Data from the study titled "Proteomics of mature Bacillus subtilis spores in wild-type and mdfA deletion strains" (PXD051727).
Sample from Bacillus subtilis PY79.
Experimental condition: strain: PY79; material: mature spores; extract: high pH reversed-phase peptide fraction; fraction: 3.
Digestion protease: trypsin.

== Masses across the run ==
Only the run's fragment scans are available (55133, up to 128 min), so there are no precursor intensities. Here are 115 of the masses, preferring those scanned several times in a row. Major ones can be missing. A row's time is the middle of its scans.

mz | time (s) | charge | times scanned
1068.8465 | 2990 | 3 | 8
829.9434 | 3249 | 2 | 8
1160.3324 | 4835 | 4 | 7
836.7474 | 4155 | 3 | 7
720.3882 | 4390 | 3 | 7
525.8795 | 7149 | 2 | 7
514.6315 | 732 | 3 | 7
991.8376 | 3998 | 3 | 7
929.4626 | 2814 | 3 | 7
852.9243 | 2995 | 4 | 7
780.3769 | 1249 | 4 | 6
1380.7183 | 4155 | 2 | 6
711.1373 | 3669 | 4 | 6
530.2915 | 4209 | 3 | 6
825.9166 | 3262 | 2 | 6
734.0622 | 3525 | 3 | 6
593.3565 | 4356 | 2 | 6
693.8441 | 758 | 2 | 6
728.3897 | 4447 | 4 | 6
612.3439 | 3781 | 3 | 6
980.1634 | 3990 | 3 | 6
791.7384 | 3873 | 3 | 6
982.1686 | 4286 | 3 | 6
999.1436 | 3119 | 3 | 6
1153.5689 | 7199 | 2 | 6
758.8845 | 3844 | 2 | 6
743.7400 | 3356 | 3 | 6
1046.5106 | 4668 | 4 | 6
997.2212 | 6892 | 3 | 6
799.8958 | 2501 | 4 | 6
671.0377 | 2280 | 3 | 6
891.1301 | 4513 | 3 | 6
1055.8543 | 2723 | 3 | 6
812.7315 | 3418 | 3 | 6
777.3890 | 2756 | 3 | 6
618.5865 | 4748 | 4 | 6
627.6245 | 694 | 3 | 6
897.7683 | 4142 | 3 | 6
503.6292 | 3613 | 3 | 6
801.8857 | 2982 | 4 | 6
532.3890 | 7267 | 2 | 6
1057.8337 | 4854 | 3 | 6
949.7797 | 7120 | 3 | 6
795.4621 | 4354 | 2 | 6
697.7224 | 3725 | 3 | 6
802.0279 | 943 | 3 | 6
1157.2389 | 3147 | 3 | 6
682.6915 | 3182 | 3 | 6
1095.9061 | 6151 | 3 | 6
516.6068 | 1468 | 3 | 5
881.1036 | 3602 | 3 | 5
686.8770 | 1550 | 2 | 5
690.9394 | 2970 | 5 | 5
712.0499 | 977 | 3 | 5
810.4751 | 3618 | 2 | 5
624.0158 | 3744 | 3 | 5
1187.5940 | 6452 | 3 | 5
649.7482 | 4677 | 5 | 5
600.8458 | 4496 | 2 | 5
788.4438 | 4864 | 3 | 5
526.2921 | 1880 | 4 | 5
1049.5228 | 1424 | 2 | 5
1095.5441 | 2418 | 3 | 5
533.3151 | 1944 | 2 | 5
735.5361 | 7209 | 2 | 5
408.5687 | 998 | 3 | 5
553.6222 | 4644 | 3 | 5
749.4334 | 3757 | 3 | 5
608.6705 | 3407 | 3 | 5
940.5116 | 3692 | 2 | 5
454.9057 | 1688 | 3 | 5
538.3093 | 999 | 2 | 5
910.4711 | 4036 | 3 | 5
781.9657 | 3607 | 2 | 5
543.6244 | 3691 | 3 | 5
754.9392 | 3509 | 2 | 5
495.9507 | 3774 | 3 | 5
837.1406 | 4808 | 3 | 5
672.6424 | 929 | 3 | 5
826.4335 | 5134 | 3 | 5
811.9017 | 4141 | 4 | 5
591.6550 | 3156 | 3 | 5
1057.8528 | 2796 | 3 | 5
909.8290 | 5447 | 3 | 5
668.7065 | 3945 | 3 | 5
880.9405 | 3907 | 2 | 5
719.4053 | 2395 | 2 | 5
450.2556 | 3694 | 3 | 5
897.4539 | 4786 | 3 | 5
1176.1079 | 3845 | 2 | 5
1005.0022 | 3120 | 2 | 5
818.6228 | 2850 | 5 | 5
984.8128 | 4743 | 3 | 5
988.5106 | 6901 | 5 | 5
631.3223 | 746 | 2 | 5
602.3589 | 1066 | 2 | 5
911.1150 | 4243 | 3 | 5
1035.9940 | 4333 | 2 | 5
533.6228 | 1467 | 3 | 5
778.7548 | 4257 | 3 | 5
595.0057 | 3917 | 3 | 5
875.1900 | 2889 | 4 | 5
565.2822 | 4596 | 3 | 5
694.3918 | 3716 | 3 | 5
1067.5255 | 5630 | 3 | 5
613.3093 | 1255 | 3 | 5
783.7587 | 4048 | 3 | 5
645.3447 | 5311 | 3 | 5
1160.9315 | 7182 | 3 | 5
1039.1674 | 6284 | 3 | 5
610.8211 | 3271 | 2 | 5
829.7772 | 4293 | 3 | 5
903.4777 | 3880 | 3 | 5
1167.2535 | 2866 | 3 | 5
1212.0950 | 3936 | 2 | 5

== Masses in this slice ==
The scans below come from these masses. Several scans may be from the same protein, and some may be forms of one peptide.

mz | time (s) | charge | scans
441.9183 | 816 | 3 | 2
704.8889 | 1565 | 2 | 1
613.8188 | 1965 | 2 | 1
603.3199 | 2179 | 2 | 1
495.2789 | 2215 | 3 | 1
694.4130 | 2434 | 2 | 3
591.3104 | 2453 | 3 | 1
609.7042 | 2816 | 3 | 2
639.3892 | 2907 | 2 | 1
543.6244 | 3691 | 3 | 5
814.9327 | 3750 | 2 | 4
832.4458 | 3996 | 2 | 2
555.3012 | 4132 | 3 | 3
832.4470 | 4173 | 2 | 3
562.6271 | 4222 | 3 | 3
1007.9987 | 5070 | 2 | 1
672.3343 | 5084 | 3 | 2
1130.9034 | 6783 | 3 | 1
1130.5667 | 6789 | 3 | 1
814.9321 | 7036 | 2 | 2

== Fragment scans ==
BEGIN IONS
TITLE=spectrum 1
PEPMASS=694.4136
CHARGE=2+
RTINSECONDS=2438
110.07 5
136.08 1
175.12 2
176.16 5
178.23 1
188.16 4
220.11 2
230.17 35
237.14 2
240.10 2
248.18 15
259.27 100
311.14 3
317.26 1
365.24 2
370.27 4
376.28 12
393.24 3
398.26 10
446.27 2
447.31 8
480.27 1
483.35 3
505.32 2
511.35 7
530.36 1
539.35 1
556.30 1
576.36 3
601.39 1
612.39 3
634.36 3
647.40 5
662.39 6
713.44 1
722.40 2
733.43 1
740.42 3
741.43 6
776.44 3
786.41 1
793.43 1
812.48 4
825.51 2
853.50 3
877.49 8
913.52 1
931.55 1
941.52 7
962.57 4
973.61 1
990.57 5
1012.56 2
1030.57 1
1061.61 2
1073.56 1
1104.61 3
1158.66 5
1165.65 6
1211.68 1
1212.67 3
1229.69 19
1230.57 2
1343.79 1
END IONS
Proposed sequence: [TMT6plex]-PAITEAEAK[TMT6plex] (secure, 99%)
Annotation: y1 376.28; y2 447.31; y3 576.36; y4 647.40; y5 776.44; y6 877.49; y7 990.57; y8 1061.61; b2 398.26; b3 511.35; b4 612.39; b5 741.43; b6 812.48; b7 941.52; b8 1012.56; a2 370.27; a3 483.35; a5 713.44; a7 913.52; whole tag 230.17

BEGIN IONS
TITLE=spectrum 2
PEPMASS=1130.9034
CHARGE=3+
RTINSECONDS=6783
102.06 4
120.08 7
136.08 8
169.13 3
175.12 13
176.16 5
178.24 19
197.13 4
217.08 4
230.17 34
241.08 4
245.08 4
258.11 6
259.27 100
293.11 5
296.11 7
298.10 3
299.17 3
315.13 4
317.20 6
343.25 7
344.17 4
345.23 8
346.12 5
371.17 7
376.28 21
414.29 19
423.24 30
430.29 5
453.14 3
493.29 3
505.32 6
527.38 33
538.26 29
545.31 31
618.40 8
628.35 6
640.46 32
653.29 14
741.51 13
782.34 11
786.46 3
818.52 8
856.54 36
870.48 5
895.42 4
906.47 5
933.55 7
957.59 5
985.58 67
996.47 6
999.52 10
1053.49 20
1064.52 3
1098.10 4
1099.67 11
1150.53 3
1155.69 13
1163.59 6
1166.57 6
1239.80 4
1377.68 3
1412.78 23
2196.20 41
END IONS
Proposed sequence: [TMT6plex]-LALITNELGQEVLC[Carbamidomethyl]YEM[Oxidation]LGTIEN[Deamidated]DTFR selected as M+2 (favoured, 75%); or [TMT6plex]-LALITN[Deamidated]ELGQEVLC[Carbamidomethyl]YEM[Oxidation]LGTIENDTFR selected as M+2 (outside chance, 10%)
Annotation, taking the likeliest candidate: y1 175.12; y3 423.24; y4 538.26; y5 653.29; y6 782.34; y7 895.42; y8 996.47; y9 1053.49; y10 1166.57; b1 343.25; b2 414.29; b3 527.38; b4 640.46; b5 741.51; LGQ internal 299.17; GQE internal 315.13; C[Carbamidomethyl]YE internal 453.14; Imm-E 102.06; Imm-F 120.08; Imm-Y 136.08; whole tag 230.17

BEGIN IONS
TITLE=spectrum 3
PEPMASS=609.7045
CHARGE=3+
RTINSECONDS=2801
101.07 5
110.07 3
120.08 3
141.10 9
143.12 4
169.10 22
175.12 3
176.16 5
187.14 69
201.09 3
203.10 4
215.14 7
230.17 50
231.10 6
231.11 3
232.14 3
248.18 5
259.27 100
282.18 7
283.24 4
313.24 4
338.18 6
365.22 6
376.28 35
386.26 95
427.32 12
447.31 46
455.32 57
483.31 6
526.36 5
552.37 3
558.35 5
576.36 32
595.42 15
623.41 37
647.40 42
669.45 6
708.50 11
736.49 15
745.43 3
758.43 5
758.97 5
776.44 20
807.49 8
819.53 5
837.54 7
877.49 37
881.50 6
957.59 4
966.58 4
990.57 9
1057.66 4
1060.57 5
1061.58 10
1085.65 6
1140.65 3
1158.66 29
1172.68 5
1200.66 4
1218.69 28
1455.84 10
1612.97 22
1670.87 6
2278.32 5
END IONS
Relative to scan 1, the neutral mass is about 439.28 Da heavier. The peaks in common include that scan's y1, y2, y3, y4, y5, y6 and y7. Moved by the same mass: scan 1's b2 to 837.54 (b6 here).
Proposed sequence: TIPK[TMT6plex]PAITEAEAK[TMT6plex] (secure, 99%)
Annotation: y1 376.28; y2 447.31; y3 576.36; y4 647.40; y5 776.44; y6 877.49; y7 990.57; y9 1158.66; y11 1612.97; b2 215.14; b4 669.45; b6 837.54; y3-H2O 558.35; y5-H2O 758.43; y9-H2O 1140.65; b6-H2O 819.53; a2 187.14; PAI internal 282.18; K[TMT6plex]PA internal 526.36; PK[TMT6plex]P internal 552.37; PK[TMT6plex]PA internal 623.41; PK[TMT6plex]PAI internal 736.49; whole tag 230.17

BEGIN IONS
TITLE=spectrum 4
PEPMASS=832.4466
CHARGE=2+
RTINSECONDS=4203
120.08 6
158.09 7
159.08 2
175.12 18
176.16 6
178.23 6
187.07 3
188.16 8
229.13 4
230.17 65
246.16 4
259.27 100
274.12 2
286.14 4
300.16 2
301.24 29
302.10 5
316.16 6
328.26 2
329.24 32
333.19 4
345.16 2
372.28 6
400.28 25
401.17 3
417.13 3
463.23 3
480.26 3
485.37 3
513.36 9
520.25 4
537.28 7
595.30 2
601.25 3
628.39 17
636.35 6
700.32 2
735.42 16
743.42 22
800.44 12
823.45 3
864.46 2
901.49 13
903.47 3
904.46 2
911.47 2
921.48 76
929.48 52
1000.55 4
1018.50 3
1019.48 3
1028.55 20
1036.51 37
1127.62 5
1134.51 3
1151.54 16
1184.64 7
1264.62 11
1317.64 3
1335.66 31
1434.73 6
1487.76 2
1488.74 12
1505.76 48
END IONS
Proposed sequence: [TMT6plex]-VALDDGEVVGFSAR (secure, 99%)
Annotation: y1 175.12; y2 246.16; y3 333.19; y4 480.26; y5 537.28; y6 636.35; y7 735.42; y8 864.46; y9 921.48; y10 1036.51; y11 1151.54; y12 1264.62; y13 1335.66; b1 329.24; b2 400.28; b3 513.36; b4 628.39; b5 743.42; b6 800.44; b7 929.48; b8 1028.55; b9 1127.62; b10 1184.64; y1-NH3 158.09; y2-NH3 229.13; y3-NH3 316.16; y4-NH3 463.23; y5-NH3 520.25; y9-H2O 903.47; y9-NH3 904.46; y10-H2O 1018.50; y10-NH3 1019.48; y11-NH3 1134.51; y13-H2O 1317.64; b7-H2O 911.47; a1 301.24; a2 372.28; a3 485.37; a7 901.49; a8 1000.55; p-H2O 2+ 823.45; SA internal 159.08; GE internal 187.07; GEV internal 286.14; ALD internal 300.16; DGE internal 302.10; LDDG internal 401.17; DDGE internal 417.13; Imm-F 120.08; whole tag 230.17

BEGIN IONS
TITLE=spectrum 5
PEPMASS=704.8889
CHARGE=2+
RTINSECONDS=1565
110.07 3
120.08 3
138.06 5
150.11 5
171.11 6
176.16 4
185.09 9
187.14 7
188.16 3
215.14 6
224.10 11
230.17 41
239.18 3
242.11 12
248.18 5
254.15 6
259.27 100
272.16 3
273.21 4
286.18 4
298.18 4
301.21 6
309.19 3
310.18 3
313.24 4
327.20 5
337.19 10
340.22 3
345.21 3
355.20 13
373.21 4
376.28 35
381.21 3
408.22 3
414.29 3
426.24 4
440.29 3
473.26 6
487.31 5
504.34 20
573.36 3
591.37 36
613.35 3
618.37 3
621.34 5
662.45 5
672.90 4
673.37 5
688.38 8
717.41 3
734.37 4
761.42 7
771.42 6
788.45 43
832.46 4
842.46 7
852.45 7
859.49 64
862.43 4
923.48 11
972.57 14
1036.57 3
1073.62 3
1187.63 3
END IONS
Proposed sequence: IGTTLAM[Oxidation]NSQK[TMT6plex] (secure, 99%)
Annotation: y1 376.28; y2 504.34; y3 591.37; y5 852.45; y6 923.48; y7 1036.57; b2 171.11; b3 272.16; b4 373.21; y2-NH3 487.31; y3-H2O 573.36; y4-NH3 688.38; y5-CH4SO 788.45; y6-CH4SO 859.49; y7-CH4SO 972.57; y8-CH4SO 1073.62; b3-H2O 254.15; b4-H2O 355.20; a4 345.21; TLA internal 286.18; whole tag 230.17

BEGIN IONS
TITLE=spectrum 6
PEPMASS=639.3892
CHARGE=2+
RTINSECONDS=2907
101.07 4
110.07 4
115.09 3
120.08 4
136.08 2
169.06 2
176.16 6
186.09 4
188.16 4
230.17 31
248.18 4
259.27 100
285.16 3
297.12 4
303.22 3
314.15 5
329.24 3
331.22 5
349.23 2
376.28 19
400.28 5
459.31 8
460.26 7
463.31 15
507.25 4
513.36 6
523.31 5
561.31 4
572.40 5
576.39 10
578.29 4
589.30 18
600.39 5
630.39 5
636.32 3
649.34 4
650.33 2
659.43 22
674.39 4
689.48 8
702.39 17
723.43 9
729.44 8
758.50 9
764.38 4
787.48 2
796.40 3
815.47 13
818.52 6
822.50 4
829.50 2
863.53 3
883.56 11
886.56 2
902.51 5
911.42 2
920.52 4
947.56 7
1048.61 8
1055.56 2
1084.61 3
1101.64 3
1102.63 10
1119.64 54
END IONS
Proposed sequence: [TMT6plex]-TEELLSK[TMT6plex] (secure, 99%)
Annotation: y1 376.28; y2 463.31; y3 576.39; y4 689.48; y5 818.52; y6 947.56; b1 331.22; b2 460.26; b3 589.30; b4 702.39; b5 815.47; b6 902.51; a1 303.22; a3 561.31; a4 674.39; a5 787.48; p-H2O 2+ 630.39; whole tag 230.17

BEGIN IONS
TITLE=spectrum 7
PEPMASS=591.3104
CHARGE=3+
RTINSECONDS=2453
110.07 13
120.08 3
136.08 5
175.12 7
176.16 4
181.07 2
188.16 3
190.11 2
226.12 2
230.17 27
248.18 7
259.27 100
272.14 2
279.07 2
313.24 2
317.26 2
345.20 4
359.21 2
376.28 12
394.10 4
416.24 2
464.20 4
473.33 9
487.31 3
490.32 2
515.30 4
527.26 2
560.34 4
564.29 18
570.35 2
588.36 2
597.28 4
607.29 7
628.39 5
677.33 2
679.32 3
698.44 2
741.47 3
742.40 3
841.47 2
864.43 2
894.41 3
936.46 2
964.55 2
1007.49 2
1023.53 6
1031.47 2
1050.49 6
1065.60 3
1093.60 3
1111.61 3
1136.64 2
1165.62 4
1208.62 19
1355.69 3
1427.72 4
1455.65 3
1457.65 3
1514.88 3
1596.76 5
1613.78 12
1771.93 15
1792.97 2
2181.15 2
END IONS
Proposed sequence: [TMT6plex]-DAVLLHAENNYQR (probable, 90%)
Annotation: y1 175.12; y7 894.41; y8 1031.47; b1 345.20; b2 416.24; b3 515.30; b4 628.39; b5 741.47; a3 487.31; p 1771.93; Imm-H 110.07; Imm-Y 136.08; whole tag 230.17

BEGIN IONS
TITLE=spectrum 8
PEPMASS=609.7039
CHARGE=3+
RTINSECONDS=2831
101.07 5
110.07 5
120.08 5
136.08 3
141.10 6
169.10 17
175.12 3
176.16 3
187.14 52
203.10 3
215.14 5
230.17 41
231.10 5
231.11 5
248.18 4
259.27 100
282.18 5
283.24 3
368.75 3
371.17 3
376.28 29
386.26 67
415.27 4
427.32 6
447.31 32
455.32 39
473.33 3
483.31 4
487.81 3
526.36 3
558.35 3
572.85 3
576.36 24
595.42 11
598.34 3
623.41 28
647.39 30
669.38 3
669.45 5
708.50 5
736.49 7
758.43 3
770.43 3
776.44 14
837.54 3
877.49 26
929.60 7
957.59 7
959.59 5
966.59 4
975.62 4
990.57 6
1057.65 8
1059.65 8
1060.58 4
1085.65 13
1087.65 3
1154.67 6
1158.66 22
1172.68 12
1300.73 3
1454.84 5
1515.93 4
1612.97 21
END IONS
Same precursor as scan 3 and at about the same time. Shared peaks include scan 3's y2, y3, y4, y5, y6, y7, y9 and y11.
Proposed sequence: TIPK[TMT6plex]PAITEAEAK[TMT6plex] (secure, 99%)
Annotation: y1 376.28; y2 447.31; y3 576.36; y4 647.39; y5 776.44; y6 877.49; y7 990.57; y9 1158.66; y10 1515.93; y11 1612.97; b2 215.14; b4 669.45; b6 837.54; y3-H2O 558.35; y5-H2O 758.43; a2 187.14; PAI internal 282.18; K[TMT6plex]PA internal 526.36; PK[TMT6plex]PA internal 623.41; PK[TMT6plex]PAI internal 736.49; whole tag 230.17

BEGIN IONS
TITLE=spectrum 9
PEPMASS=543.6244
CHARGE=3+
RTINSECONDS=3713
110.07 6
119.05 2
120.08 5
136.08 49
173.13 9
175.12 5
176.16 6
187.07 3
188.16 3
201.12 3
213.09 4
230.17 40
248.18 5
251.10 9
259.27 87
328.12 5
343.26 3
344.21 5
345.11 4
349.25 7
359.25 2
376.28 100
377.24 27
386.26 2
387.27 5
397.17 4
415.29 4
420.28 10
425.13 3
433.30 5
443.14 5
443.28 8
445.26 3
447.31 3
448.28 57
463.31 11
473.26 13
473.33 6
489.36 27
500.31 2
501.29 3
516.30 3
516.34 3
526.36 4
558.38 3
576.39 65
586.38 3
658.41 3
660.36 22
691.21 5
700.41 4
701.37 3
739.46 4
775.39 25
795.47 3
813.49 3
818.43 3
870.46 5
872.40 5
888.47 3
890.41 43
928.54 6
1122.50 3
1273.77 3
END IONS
Proposed sequence: [TMT6plex]-FAPDDN[Deamidated]YSIK[TMT6plex] (secure, 99%)
Annotation: y1 376.28; y2 489.36; y3 576.39; y4 739.46; b1 377.24; b2 448.28; b4 660.36; b5 775.39; b6 890.41; y1-NH3 359.25; y3-H2O 558.38; b6-H2O 872.40; b8-H2O 1122.50; a1 349.25; a2 420.28; SI-CO internal 173.13; SI internal 201.12; PD internal 213.09; YS internal 251.10; PDD internal 328.12; PDDN[Deamidated] internal 443.14; Imm-F 120.08; Imm-Y 136.08; whole tag 230.17

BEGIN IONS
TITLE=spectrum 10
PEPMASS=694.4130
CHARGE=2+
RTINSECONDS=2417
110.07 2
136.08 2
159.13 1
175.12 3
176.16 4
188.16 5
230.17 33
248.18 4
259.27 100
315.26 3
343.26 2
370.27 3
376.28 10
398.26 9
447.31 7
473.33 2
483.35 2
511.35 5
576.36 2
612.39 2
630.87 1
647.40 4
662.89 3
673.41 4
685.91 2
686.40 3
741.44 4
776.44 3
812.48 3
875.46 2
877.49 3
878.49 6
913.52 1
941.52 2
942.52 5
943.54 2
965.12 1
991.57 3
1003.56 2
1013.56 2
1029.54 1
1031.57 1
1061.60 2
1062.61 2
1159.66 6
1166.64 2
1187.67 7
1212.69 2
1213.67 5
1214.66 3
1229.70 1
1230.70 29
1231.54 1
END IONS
Same precursor as scan 1 and at about the same time. Shared peaks include scan 1's b7, y1, y2, y3, y4, y5, y6 and y8.
Proposed sequence: [TMT6plex]-PAITEAEAK[TMT6plex] (secure, 99%)
Annotation: y1 376.28; y2 447.31; y3 576.36; y4 647.40; y5 776.44; y6 877.49; y8 1061.60; b2 398.26; b3 511.35; b4 612.39; b5 741.44; b6 812.48; b7 941.52; a2 370.27; a3 483.35; a7 913.52; p-NH3 2+ 685.91; whole tag 230.17; y8 isotope 1062.61

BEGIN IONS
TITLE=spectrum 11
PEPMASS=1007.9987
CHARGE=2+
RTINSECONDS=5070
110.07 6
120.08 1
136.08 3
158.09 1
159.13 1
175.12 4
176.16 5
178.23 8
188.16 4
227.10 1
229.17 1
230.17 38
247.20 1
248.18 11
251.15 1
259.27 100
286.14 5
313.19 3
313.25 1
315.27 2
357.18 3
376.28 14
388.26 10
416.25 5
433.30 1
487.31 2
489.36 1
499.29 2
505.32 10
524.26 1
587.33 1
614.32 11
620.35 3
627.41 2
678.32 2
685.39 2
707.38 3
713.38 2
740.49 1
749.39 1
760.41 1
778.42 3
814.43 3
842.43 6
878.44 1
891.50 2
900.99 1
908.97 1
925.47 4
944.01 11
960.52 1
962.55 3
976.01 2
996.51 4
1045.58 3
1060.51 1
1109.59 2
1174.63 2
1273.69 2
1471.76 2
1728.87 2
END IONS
Proposed sequence: [TMT6plex]-WM[Oxidation]DVEM[Oxidation]ALASDEK[TMT6plex] (secure, 99%)
Annotation: y1 376.28; y2 505.32; y3 620.35; y4 707.38; y5 778.42; y6 891.50; y7 962.55; b1 416.25; b3 678.32; y2-H2O 487.31; y5-H2O 760.41; y8-CH4SO 1045.58; y9-CH4SO 1174.63; y10-CH4SO 1273.69; b2-CH4SO 499.29; b3-CH4SO 614.32; b4-CH4SO 713.38; b5-CH4SO 842.43; a1 388.26; p-CH4SO 2+ 976.01; whole tag 230.17

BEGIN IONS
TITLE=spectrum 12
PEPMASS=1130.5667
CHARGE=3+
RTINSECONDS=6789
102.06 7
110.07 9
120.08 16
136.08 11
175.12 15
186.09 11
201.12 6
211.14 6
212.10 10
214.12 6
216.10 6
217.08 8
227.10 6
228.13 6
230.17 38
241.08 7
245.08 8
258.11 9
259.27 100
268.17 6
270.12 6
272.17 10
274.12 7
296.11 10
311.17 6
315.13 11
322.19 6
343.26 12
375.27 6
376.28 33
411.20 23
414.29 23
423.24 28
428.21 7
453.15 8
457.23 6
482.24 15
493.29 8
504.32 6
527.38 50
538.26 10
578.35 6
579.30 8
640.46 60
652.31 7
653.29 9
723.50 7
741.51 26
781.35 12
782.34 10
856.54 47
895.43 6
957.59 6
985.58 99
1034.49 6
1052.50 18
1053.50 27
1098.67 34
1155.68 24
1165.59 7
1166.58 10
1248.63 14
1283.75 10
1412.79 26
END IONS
Proposed sequence: [TMT6plex]-LALITN[Deamidated]ELGQEVLC[Carbamidomethyl]YEM[Oxidation]LGTIENDTFR selected as M+1 (probable, 90%)
Annotation: y1 175.12; y2 322.19; y3 423.24; y4 538.26; y5 652.31; y6 781.35; y9 1052.50; y10 1165.59; b1 343.26; b2 414.29; b3 527.38; b4 640.46; b5 741.51; b6 856.54; b7 985.58; b8 1098.67; b9 1155.68; b10 1283.75; b11 1412.79; y9-H2O 1034.49; y11-CH4SO 1248.63; b5-H2O 723.50; a7 957.59; GQ internal 186.09; TN[Deamidated] internal 217.08; N[Deamidated]E internal 245.08; QE internal 258.11; LC[Carbamidomethyl] internal 274.12; GQE internal 315.13; ELGQ internal 428.21; C[Carbamidomethyl]YE internal 453.15; Imm-E 102.06; Imm-F 120.08; Imm-Y 136.08; whole tag 230.17

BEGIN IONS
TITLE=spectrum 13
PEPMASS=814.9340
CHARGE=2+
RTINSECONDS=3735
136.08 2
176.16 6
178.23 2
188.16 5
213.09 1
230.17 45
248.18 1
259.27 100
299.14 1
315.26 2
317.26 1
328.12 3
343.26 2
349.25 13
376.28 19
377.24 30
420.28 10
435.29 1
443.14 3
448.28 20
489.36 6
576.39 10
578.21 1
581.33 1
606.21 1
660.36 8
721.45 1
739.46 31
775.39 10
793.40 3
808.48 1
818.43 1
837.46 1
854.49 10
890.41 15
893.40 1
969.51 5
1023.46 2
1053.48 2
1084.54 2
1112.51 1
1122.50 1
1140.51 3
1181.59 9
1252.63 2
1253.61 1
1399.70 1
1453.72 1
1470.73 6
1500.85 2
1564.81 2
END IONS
Same neutral mass as scan 9, in a different charge state and at about the same time. Shared peaks include that scan's b2, b4, b5, b6, y1, y2, y3 and y4.
Proposed sequence: [TMT6plex]-FAPDDN[Deamidated]YSIK[TMT6plex] (secure, 99%)
Annotation: y1 376.28; y2 489.36; y3 576.39; y4 739.46; y5 854.49; y6 969.51; y7 1084.54; y8 1181.59; y9 1252.63; b1 377.24; b2 448.28; b4 660.36; b5 775.39; b6 890.41; b7 1053.48; b8 1140.51; y4-H2O 721.45; y5-NH3 837.46; b8-H2O 1122.50; a1 349.25; a2 420.28; a8 1112.51; PD internal 213.09; PDD internal 328.12; PDDN[Deamidated] internal 443.14; PDDN[Deamidated]Y internal 606.21; Imm-Y 136.08; whole tag 230.17

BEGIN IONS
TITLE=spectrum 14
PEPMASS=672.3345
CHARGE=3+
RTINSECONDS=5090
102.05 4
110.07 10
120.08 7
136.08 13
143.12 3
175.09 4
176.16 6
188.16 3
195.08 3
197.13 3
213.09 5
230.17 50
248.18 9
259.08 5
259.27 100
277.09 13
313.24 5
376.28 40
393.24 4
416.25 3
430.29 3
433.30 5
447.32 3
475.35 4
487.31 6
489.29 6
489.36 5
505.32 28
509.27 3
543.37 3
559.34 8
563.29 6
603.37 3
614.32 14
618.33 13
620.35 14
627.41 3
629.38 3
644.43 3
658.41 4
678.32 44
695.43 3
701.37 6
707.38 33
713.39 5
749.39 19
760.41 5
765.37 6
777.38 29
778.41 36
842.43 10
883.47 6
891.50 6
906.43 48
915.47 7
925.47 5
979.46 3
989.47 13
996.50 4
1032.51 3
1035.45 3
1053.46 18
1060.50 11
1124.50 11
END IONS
The same neutral mass as scan 11, at another charge and at about the same time. Recurring here: that scan's b1, b3, y1, y2, y3, y4, y5 and y6.
Proposed sequence: [TMT6plex]-WM[Oxidation]DVEM[Oxidation]ALASDEK[TMT6plex] (secure, 99%)
Annotation: y1 376.28; y2 505.32; y3 620.35; y4 707.38; y5 778.41; y6 891.50; b1 416.25; b2 563.29; b3 678.32; b4 777.38; b5 906.43; b6 1053.46; b7 1124.50; y2-H2O 487.31; y5-H2O 760.41; b3-CH4SO 614.32; b4-CH4SO 713.39; b5-CH4SO 842.43; b6-CH4SO 989.47; b6-H2O 1035.45; b7-CH4SO 1060.50; a4 749.39; EM[Oxidation]-H2O internal 259.08; EM[Oxidation] internal 277.09; Imm-E 102.05; whole tag 230.17

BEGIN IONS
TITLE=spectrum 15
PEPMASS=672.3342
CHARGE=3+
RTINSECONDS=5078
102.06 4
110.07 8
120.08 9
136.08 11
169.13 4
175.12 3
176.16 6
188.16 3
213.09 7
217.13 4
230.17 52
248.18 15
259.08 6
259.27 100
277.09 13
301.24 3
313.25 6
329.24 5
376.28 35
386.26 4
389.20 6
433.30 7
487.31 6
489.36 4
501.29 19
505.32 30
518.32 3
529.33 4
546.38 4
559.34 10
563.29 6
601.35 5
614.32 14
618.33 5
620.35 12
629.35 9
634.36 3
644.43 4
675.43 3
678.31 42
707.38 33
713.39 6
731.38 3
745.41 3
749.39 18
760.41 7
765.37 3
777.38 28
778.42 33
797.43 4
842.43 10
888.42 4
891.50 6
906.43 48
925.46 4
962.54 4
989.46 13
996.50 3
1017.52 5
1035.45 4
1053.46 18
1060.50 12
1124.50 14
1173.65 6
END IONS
The same precursor as scan 14 and at about the same time. Shared peaks include that scan's b6, b7, y1, y2, y3, y4, y5 and y6.
Proposed sequence: [TMT6plex]-WM[Oxidation]DVEM[Oxidation]ALASDEK[TMT6plex] (secure, 99%)
Annotation: y1 376.28; y2 505.32; y3 620.35; y4 707.38; y5 778.42; y6 891.50; y7 962.54; b2 563.29; b3 678.31; b4 777.38; b5 906.43; b6 1053.46; b7 1124.50; y2-H2O 487.31; y5-H2O 760.41; b3-CH4SO 614.32; b4-CH4SO 713.39; b5-CH4SO 842.43; b5-H2O 888.42; b6-CH4SO 989.46; b6-H2O 1035.45; b7-CH4SO 1060.50; a4 749.39; EM[Oxidation]-H2O internal 259.08; EM[Oxidation] internal 277.09; Imm-E 102.06; whole tag 230.17

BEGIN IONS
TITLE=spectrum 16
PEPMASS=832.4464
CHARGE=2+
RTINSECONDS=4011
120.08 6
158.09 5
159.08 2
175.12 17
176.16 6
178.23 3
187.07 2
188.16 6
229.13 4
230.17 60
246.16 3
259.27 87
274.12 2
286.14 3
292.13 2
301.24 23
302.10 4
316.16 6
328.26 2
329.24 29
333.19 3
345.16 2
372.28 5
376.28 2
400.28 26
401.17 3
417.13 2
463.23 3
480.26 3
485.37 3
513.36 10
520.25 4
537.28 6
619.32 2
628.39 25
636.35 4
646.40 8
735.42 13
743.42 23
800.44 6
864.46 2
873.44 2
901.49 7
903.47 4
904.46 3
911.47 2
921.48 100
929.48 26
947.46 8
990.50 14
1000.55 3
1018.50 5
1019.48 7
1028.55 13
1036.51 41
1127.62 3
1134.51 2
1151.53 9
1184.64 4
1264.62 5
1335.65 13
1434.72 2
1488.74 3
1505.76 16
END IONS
The same precursor as scan 4, but 3 min earlier. Recurring here: scan 4's y6, y7, y8, y9, y10, y11, y12 and y13.
Proposed sequence: [TMT6plex]-VALDDGEVVGFSAR (secure, 99%)
Annotation: y1 175.12; y2 246.16; y3 333.19; y4 480.26; y5 537.28; y6 636.35; y7 735.42; y8 864.46; y9 921.48; y10 1036.51; y11 1151.53; y12 1264.62; y13 1335.65; b1 329.24; b2 400.28; b3 513.36; b4 628.39; b5 743.42; b6 800.44; b7 929.48; b8 1028.55; b9 1127.62; b10 1184.64; y1-NH3 158.09; y2-NH3 229.13; y3-NH3 316.16; y4-NH3 463.23; y5-NH3 520.25; y6-NH3 619.32; y9-H2O 903.47; y9-NH3 904.46; y10-H2O 1018.50; y10-NH3 1019.48; y11-NH3 1134.51; b7-H2O 911.47; a1 301.24; a2 372.28; a3 485.37; a7 901.49; a8 1000.55; SA internal 159.08; GE internal 187.07; GFS-H2O internal 274.12; GEV internal 286.14; GFS internal 292.13; DGE internal 302.10; LDDG internal 401.17; DDGE internal 417.13; Imm-F 120.08; whole tag 230.17

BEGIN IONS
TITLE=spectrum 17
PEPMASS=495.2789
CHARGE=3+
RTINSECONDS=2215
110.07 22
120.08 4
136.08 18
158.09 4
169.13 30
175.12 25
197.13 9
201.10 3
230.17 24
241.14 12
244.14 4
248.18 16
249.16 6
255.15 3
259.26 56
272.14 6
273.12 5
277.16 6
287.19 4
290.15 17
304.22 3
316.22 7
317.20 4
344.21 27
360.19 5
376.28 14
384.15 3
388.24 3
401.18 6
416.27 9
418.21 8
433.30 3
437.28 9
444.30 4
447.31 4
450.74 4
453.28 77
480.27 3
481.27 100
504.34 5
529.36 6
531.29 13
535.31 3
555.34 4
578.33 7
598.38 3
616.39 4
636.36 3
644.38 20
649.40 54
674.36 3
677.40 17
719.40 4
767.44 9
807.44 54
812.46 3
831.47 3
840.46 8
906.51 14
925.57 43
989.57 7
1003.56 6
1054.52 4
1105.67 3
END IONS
Proposed sequence: [TMT6plex]-GGHPVYLIQN[Deamidated]R (secure, 99%)
Annotation: y1 175.12; y2 290.15; y3 418.21; y4 531.29; y5 644.38; y6 807.44; y7 906.51; y8 1003.56; b1 287.19; b2 344.21; b3 481.27; b3 2+ 241.14; b4 578.33; b5 677.40; b6 840.46; y1-NH3 158.09; y2-H2O 272.14; y2-NH3 273.12; y3-NH3 401.18; a2 316.22; a3 453.28; a5 649.40; a6 812.46; PV-CO internal 169.13; PV internal 197.13; YL-CO internal 249.16; YL internal 277.16; PVY internal 360.19; Imm-H 110.07; Imm-Y 136.08; whole tag 230.17

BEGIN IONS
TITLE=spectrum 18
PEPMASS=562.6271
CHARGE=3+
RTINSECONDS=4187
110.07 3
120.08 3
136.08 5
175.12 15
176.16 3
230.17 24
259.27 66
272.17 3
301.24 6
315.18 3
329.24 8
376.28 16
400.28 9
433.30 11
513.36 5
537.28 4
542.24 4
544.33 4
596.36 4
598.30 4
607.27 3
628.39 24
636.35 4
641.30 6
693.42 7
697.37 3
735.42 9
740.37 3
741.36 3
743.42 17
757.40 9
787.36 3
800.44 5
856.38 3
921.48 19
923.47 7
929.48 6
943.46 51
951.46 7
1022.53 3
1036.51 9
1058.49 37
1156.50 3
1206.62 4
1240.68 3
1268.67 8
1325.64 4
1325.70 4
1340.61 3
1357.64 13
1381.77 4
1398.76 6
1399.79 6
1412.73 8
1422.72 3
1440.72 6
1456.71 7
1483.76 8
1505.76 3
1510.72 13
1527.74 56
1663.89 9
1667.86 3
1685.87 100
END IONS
Compared with scan 4, the neutral mass is about 21.98 Da heavier. Shared peaks include that scan's b3, b4, b5, b6, y1, y5, y6 and y7. Shifted by that mass: scan 4's b7 to 951.46, b10 to 1206.62, y9 to 943.46, y10 to 1058.49, y13 to 1357.64.
Proposed sequence: [TMT6plex]-VALDDGEVVGFSAR and a sodium ion in place of a proton (+21.982 Da), position not fixed by the fragments (probable, 90%)
Annotation: y1 175.12; y5 537.28; y6 636.35; y7 735.42; y9 943.46; y10 1058.49; y13 1357.64; b1 329.24; b2 400.28; b3 513.36; b4 628.39; b5 743.42; b6 800.44; b7 951.46; b10 1206.62; b12 1440.72; y3-H2O 315.18; y11-NH3 1156.50; y13-NH3 1340.61; b12-H2O 1422.72; a1 301.24; a7 923.47; a12 1412.73; p 1685.87; Imm-F 120.08; whole tag 230.17

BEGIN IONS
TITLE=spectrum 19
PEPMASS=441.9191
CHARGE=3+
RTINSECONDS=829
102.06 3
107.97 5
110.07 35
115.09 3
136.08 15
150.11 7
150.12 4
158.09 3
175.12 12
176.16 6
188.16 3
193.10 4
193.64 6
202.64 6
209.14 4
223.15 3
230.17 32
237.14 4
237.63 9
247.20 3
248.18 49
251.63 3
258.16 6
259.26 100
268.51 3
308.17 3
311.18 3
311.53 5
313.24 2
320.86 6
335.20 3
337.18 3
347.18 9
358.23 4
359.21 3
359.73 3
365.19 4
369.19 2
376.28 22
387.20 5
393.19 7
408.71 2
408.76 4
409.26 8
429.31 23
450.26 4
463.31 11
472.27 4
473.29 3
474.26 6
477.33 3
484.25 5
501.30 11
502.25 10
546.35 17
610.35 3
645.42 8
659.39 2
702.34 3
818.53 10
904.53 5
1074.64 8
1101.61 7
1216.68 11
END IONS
Proposed sequence: HVQHLVM[Oxidation]SK[TMT6plex] (secure, 99%)
Annotation: y1 376.28; y2 463.31; y3 610.35; b2 237.14; b3 365.19; b4 502.25; b4 2+ 251.63; b5 2+ 308.17; y2-H2O 2+ 223.15; y3-CH4SO 546.35; y4-CH4SO 645.42; b3-H2O 347.18; a2 209.14; a4 474.26; Imm-H 110.07; whole tag 230.17

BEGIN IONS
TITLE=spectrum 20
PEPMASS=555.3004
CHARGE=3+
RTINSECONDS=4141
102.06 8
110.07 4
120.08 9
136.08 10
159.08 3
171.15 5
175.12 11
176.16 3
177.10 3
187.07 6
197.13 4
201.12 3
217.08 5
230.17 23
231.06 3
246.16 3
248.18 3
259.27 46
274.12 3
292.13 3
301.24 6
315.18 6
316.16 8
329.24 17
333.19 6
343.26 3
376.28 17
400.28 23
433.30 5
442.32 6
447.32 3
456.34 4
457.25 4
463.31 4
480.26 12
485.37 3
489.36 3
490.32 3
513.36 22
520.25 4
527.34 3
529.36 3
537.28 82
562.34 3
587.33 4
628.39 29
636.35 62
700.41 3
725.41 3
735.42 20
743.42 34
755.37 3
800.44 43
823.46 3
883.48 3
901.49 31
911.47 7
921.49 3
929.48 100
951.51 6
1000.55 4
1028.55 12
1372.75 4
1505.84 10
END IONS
Same neutral mass as scan 4, at another charge. Shared peaks include that scan's y1, y2, y3, y4, y5, y6, y7 and y9.
Proposed sequence: [TMT6plex]-VALDDGEVVGFSAR (secure, 99%)
Annotation: y1 175.12; y2 246.16; y3 333.19; y4 480.26; y5 537.28; y6 636.35; y7 735.42; y9 921.49; b1 329.24; b2 400.28; b3 513.36; b4 628.39; b5 743.42; b6 800.44; b7 929.48; b8 1028.55; y3-H2O 315.18; y3-NH3 316.16; y5-NH3 520.25; b5-H2O 725.41; b7-H2O 911.47; a1 301.24; a3 485.37; a7 901.49; a8 1000.55; SA internal 159.08; GE internal 187.07; DD internal 231.06; GFS-H2O internal 274.12; GFS internal 292.13; Imm-E 102.06; Imm-F 120.08; whole tag 230.17

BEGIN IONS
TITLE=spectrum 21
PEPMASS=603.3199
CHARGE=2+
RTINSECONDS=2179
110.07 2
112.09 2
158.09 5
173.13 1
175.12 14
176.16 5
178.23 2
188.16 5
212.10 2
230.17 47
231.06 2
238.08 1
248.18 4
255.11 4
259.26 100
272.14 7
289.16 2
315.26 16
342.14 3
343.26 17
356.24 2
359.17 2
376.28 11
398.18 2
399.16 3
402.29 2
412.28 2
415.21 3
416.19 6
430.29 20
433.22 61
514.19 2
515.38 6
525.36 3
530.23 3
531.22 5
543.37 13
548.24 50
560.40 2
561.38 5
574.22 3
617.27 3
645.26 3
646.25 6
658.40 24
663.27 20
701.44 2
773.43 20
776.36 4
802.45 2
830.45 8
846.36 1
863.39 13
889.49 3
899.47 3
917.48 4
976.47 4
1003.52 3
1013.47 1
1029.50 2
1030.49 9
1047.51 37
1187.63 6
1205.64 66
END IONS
Proposed sequence: [TMT6plex]-ISLN[Deamidated]DGSNR (secure, 99%)
Annotation: y1 175.12; y2 289.16; y4 433.22; y5 548.24; y6 663.27; y7 776.36; y8 863.39; b1 343.26; b2 430.29; b3 543.37; b4 658.40; b5 773.43; b6 830.45; b7 917.48; y1-NH3 158.09; y2-NH3 272.14; y3-NH3 359.17; y4-H2O 415.21; y4-NH3 416.19; y5-H2O 530.23; y5-NH3 531.22; y6-H2O 645.26; y6-NH3 646.25; y8-NH3 846.36; b2-H2O 412.28; b3-H2O 525.36; b7-H2O 899.47; a1 315.26; a2 402.29; a3 515.38; a6 802.45; a7 889.49; p 1205.64; N[Deamidated]D internal 231.06; Imm-R-NH3 112.09; whole tag 230.17

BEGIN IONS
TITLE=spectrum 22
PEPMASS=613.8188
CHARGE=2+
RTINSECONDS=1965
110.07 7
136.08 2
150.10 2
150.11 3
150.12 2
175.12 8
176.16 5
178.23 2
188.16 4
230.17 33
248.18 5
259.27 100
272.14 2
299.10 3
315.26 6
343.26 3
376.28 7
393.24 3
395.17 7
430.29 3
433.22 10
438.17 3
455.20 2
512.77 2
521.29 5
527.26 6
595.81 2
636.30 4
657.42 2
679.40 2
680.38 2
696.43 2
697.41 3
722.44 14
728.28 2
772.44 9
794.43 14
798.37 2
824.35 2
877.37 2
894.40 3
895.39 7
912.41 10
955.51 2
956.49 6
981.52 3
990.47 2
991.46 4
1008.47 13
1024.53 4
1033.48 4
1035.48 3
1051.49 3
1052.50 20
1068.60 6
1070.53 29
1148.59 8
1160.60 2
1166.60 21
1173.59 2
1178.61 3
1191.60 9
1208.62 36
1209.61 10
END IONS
Proposed sequence: [TMT6plex]-ISLNDGSNR + a sodium ion in place of a proton (+21.982 Da) (site open) (uncertain, 40%)
Annotation: y1 175.12; y4 433.22; b1 343.26; b2 430.29; b4 657.42; b5 794.43; y2-NH3 272.14; a1 315.26; whole tag 230.17

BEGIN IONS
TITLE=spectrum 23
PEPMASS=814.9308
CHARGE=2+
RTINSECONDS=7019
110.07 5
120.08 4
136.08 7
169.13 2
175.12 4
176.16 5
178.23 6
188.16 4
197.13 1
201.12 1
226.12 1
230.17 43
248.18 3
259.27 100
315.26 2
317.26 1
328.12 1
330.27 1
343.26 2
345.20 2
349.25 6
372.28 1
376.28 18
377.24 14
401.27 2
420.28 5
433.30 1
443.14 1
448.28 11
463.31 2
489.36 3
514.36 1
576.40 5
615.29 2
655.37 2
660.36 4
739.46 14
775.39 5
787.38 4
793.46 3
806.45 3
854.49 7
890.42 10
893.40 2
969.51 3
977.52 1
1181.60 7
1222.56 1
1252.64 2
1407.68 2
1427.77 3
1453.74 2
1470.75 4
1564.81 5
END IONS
The same neutral mass as scan 9, at another charge, but 55 min later. The peaks in common include that scan's b2, b4, b5, b6, y1, y2, y3 and y4.
Proposed sequence: [TMT6plex]-FAPDDN[Deamidated]YSIK[TMT6plex] (secure, 99%)
Annotation: y1 376.28; y2 489.36; y3 576.40; y4 739.46; y5 854.49; y6 969.51; y8 1181.60; y9 1252.64; b1 377.24; b2 448.28; b4 660.36; b5 775.39; b6 890.42; a1 349.25; a2 420.28; PDD internal 328.12; PDDN[Deamidated] internal 443.14; Imm-F 120.08; Imm-Y 136.08; whole tag 230.17

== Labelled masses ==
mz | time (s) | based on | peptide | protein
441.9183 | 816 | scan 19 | HVQHLVM[Oxidation]SK[TMT6plex] | ypeB
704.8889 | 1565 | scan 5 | IGTTLAM[Oxidation]NSQK[TMT6plex] | ypeB
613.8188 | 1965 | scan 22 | [TMT6plex]-ISLNDGSNR, carrying a sodium ion in place of a proton (+21.982 Da) at an undetermined site (only a guess) | ypeB, if the peptide is right
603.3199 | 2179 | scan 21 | [TMT6plex]-ISLN[Deamidated]DGSNR | ypeB
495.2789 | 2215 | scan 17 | [TMT6plex]-GGHPVYLIQN[Deamidated]R | ypeB
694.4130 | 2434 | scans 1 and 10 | [TMT6plex]-PAITEAEAK[TMT6plex] | ypeB
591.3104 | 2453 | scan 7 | [TMT6plex]-DAVLLHAENNYQR | ypeB
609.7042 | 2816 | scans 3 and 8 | TIPK[TMT6plex]PAITEAEAK[TMT6plex] | ypeB
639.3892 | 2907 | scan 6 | [TMT6plex]-TEELLSK[TMT6plex] | ypeB
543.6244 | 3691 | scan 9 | [TMT6plex]-FAPDDN[Deamidated]YSIK[TMT6plex] | ypeB
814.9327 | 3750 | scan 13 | [TMT6plex]-FAPDDN[Deamidated]YSIK[TMT6plex] | ypeB
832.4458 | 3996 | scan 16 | [TMT6plex]-VALDDGEVVGFSAR | ypeB
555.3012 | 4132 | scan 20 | [TMT6plex]-VALDDGEVVGFSAR | ypeB
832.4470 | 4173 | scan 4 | [TMT6plex]-VALDDGEVVGFSAR | ypeB
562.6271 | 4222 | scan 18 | [TMT6plex]-VALDDGEVVGFSAR, carrying a sodium ion in place of a proton (+21.982 Da) at an undetermined site | ypeB
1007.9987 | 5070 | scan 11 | [TMT6plex]-WM[Oxidation]DVEM[Oxidation]ALASDEK[TMT6plex] | ypeB
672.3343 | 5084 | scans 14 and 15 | [TMT6plex]-WM[Oxidation]DVEM[Oxidation]ALASDEK[TMT6plex] | ypeB
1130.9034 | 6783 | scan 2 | [TMT6plex]-LALITNELGQEVLC[Carbamidomethyl]YEM[Oxidation]LGTIEN[Deamidated]DTFR selected as M+2 (uncertain) | ypeB
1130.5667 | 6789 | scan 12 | [TMT6plex]-LALITN[Deamidated]ELGQEVLC[Carbamidomethyl]YEM[Oxidation]LGTIENDTFR selected as M+1 | ypeB
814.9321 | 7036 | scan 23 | [TMT6plex]-FAPDDN[Deamidated]YSIK[TMT6plex] | ypeB

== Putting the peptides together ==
- Scans 1, 2, 3, 4, 5, 6, 7, 8, 9, 10, 11, 12, 13, 14, 15, 16, 17, 18, 19, 20, 21 and 23: 12 peptides of Sporulation protein YpeB (ypeB, P38490). These scans cover residues 29-41, 57-67, 100-106, 148-156, 160-172, 232-241, 275-285, 292-300, 349-362, 372-384 and 398-424 of its 450 residues. Scan 22 may belong here too.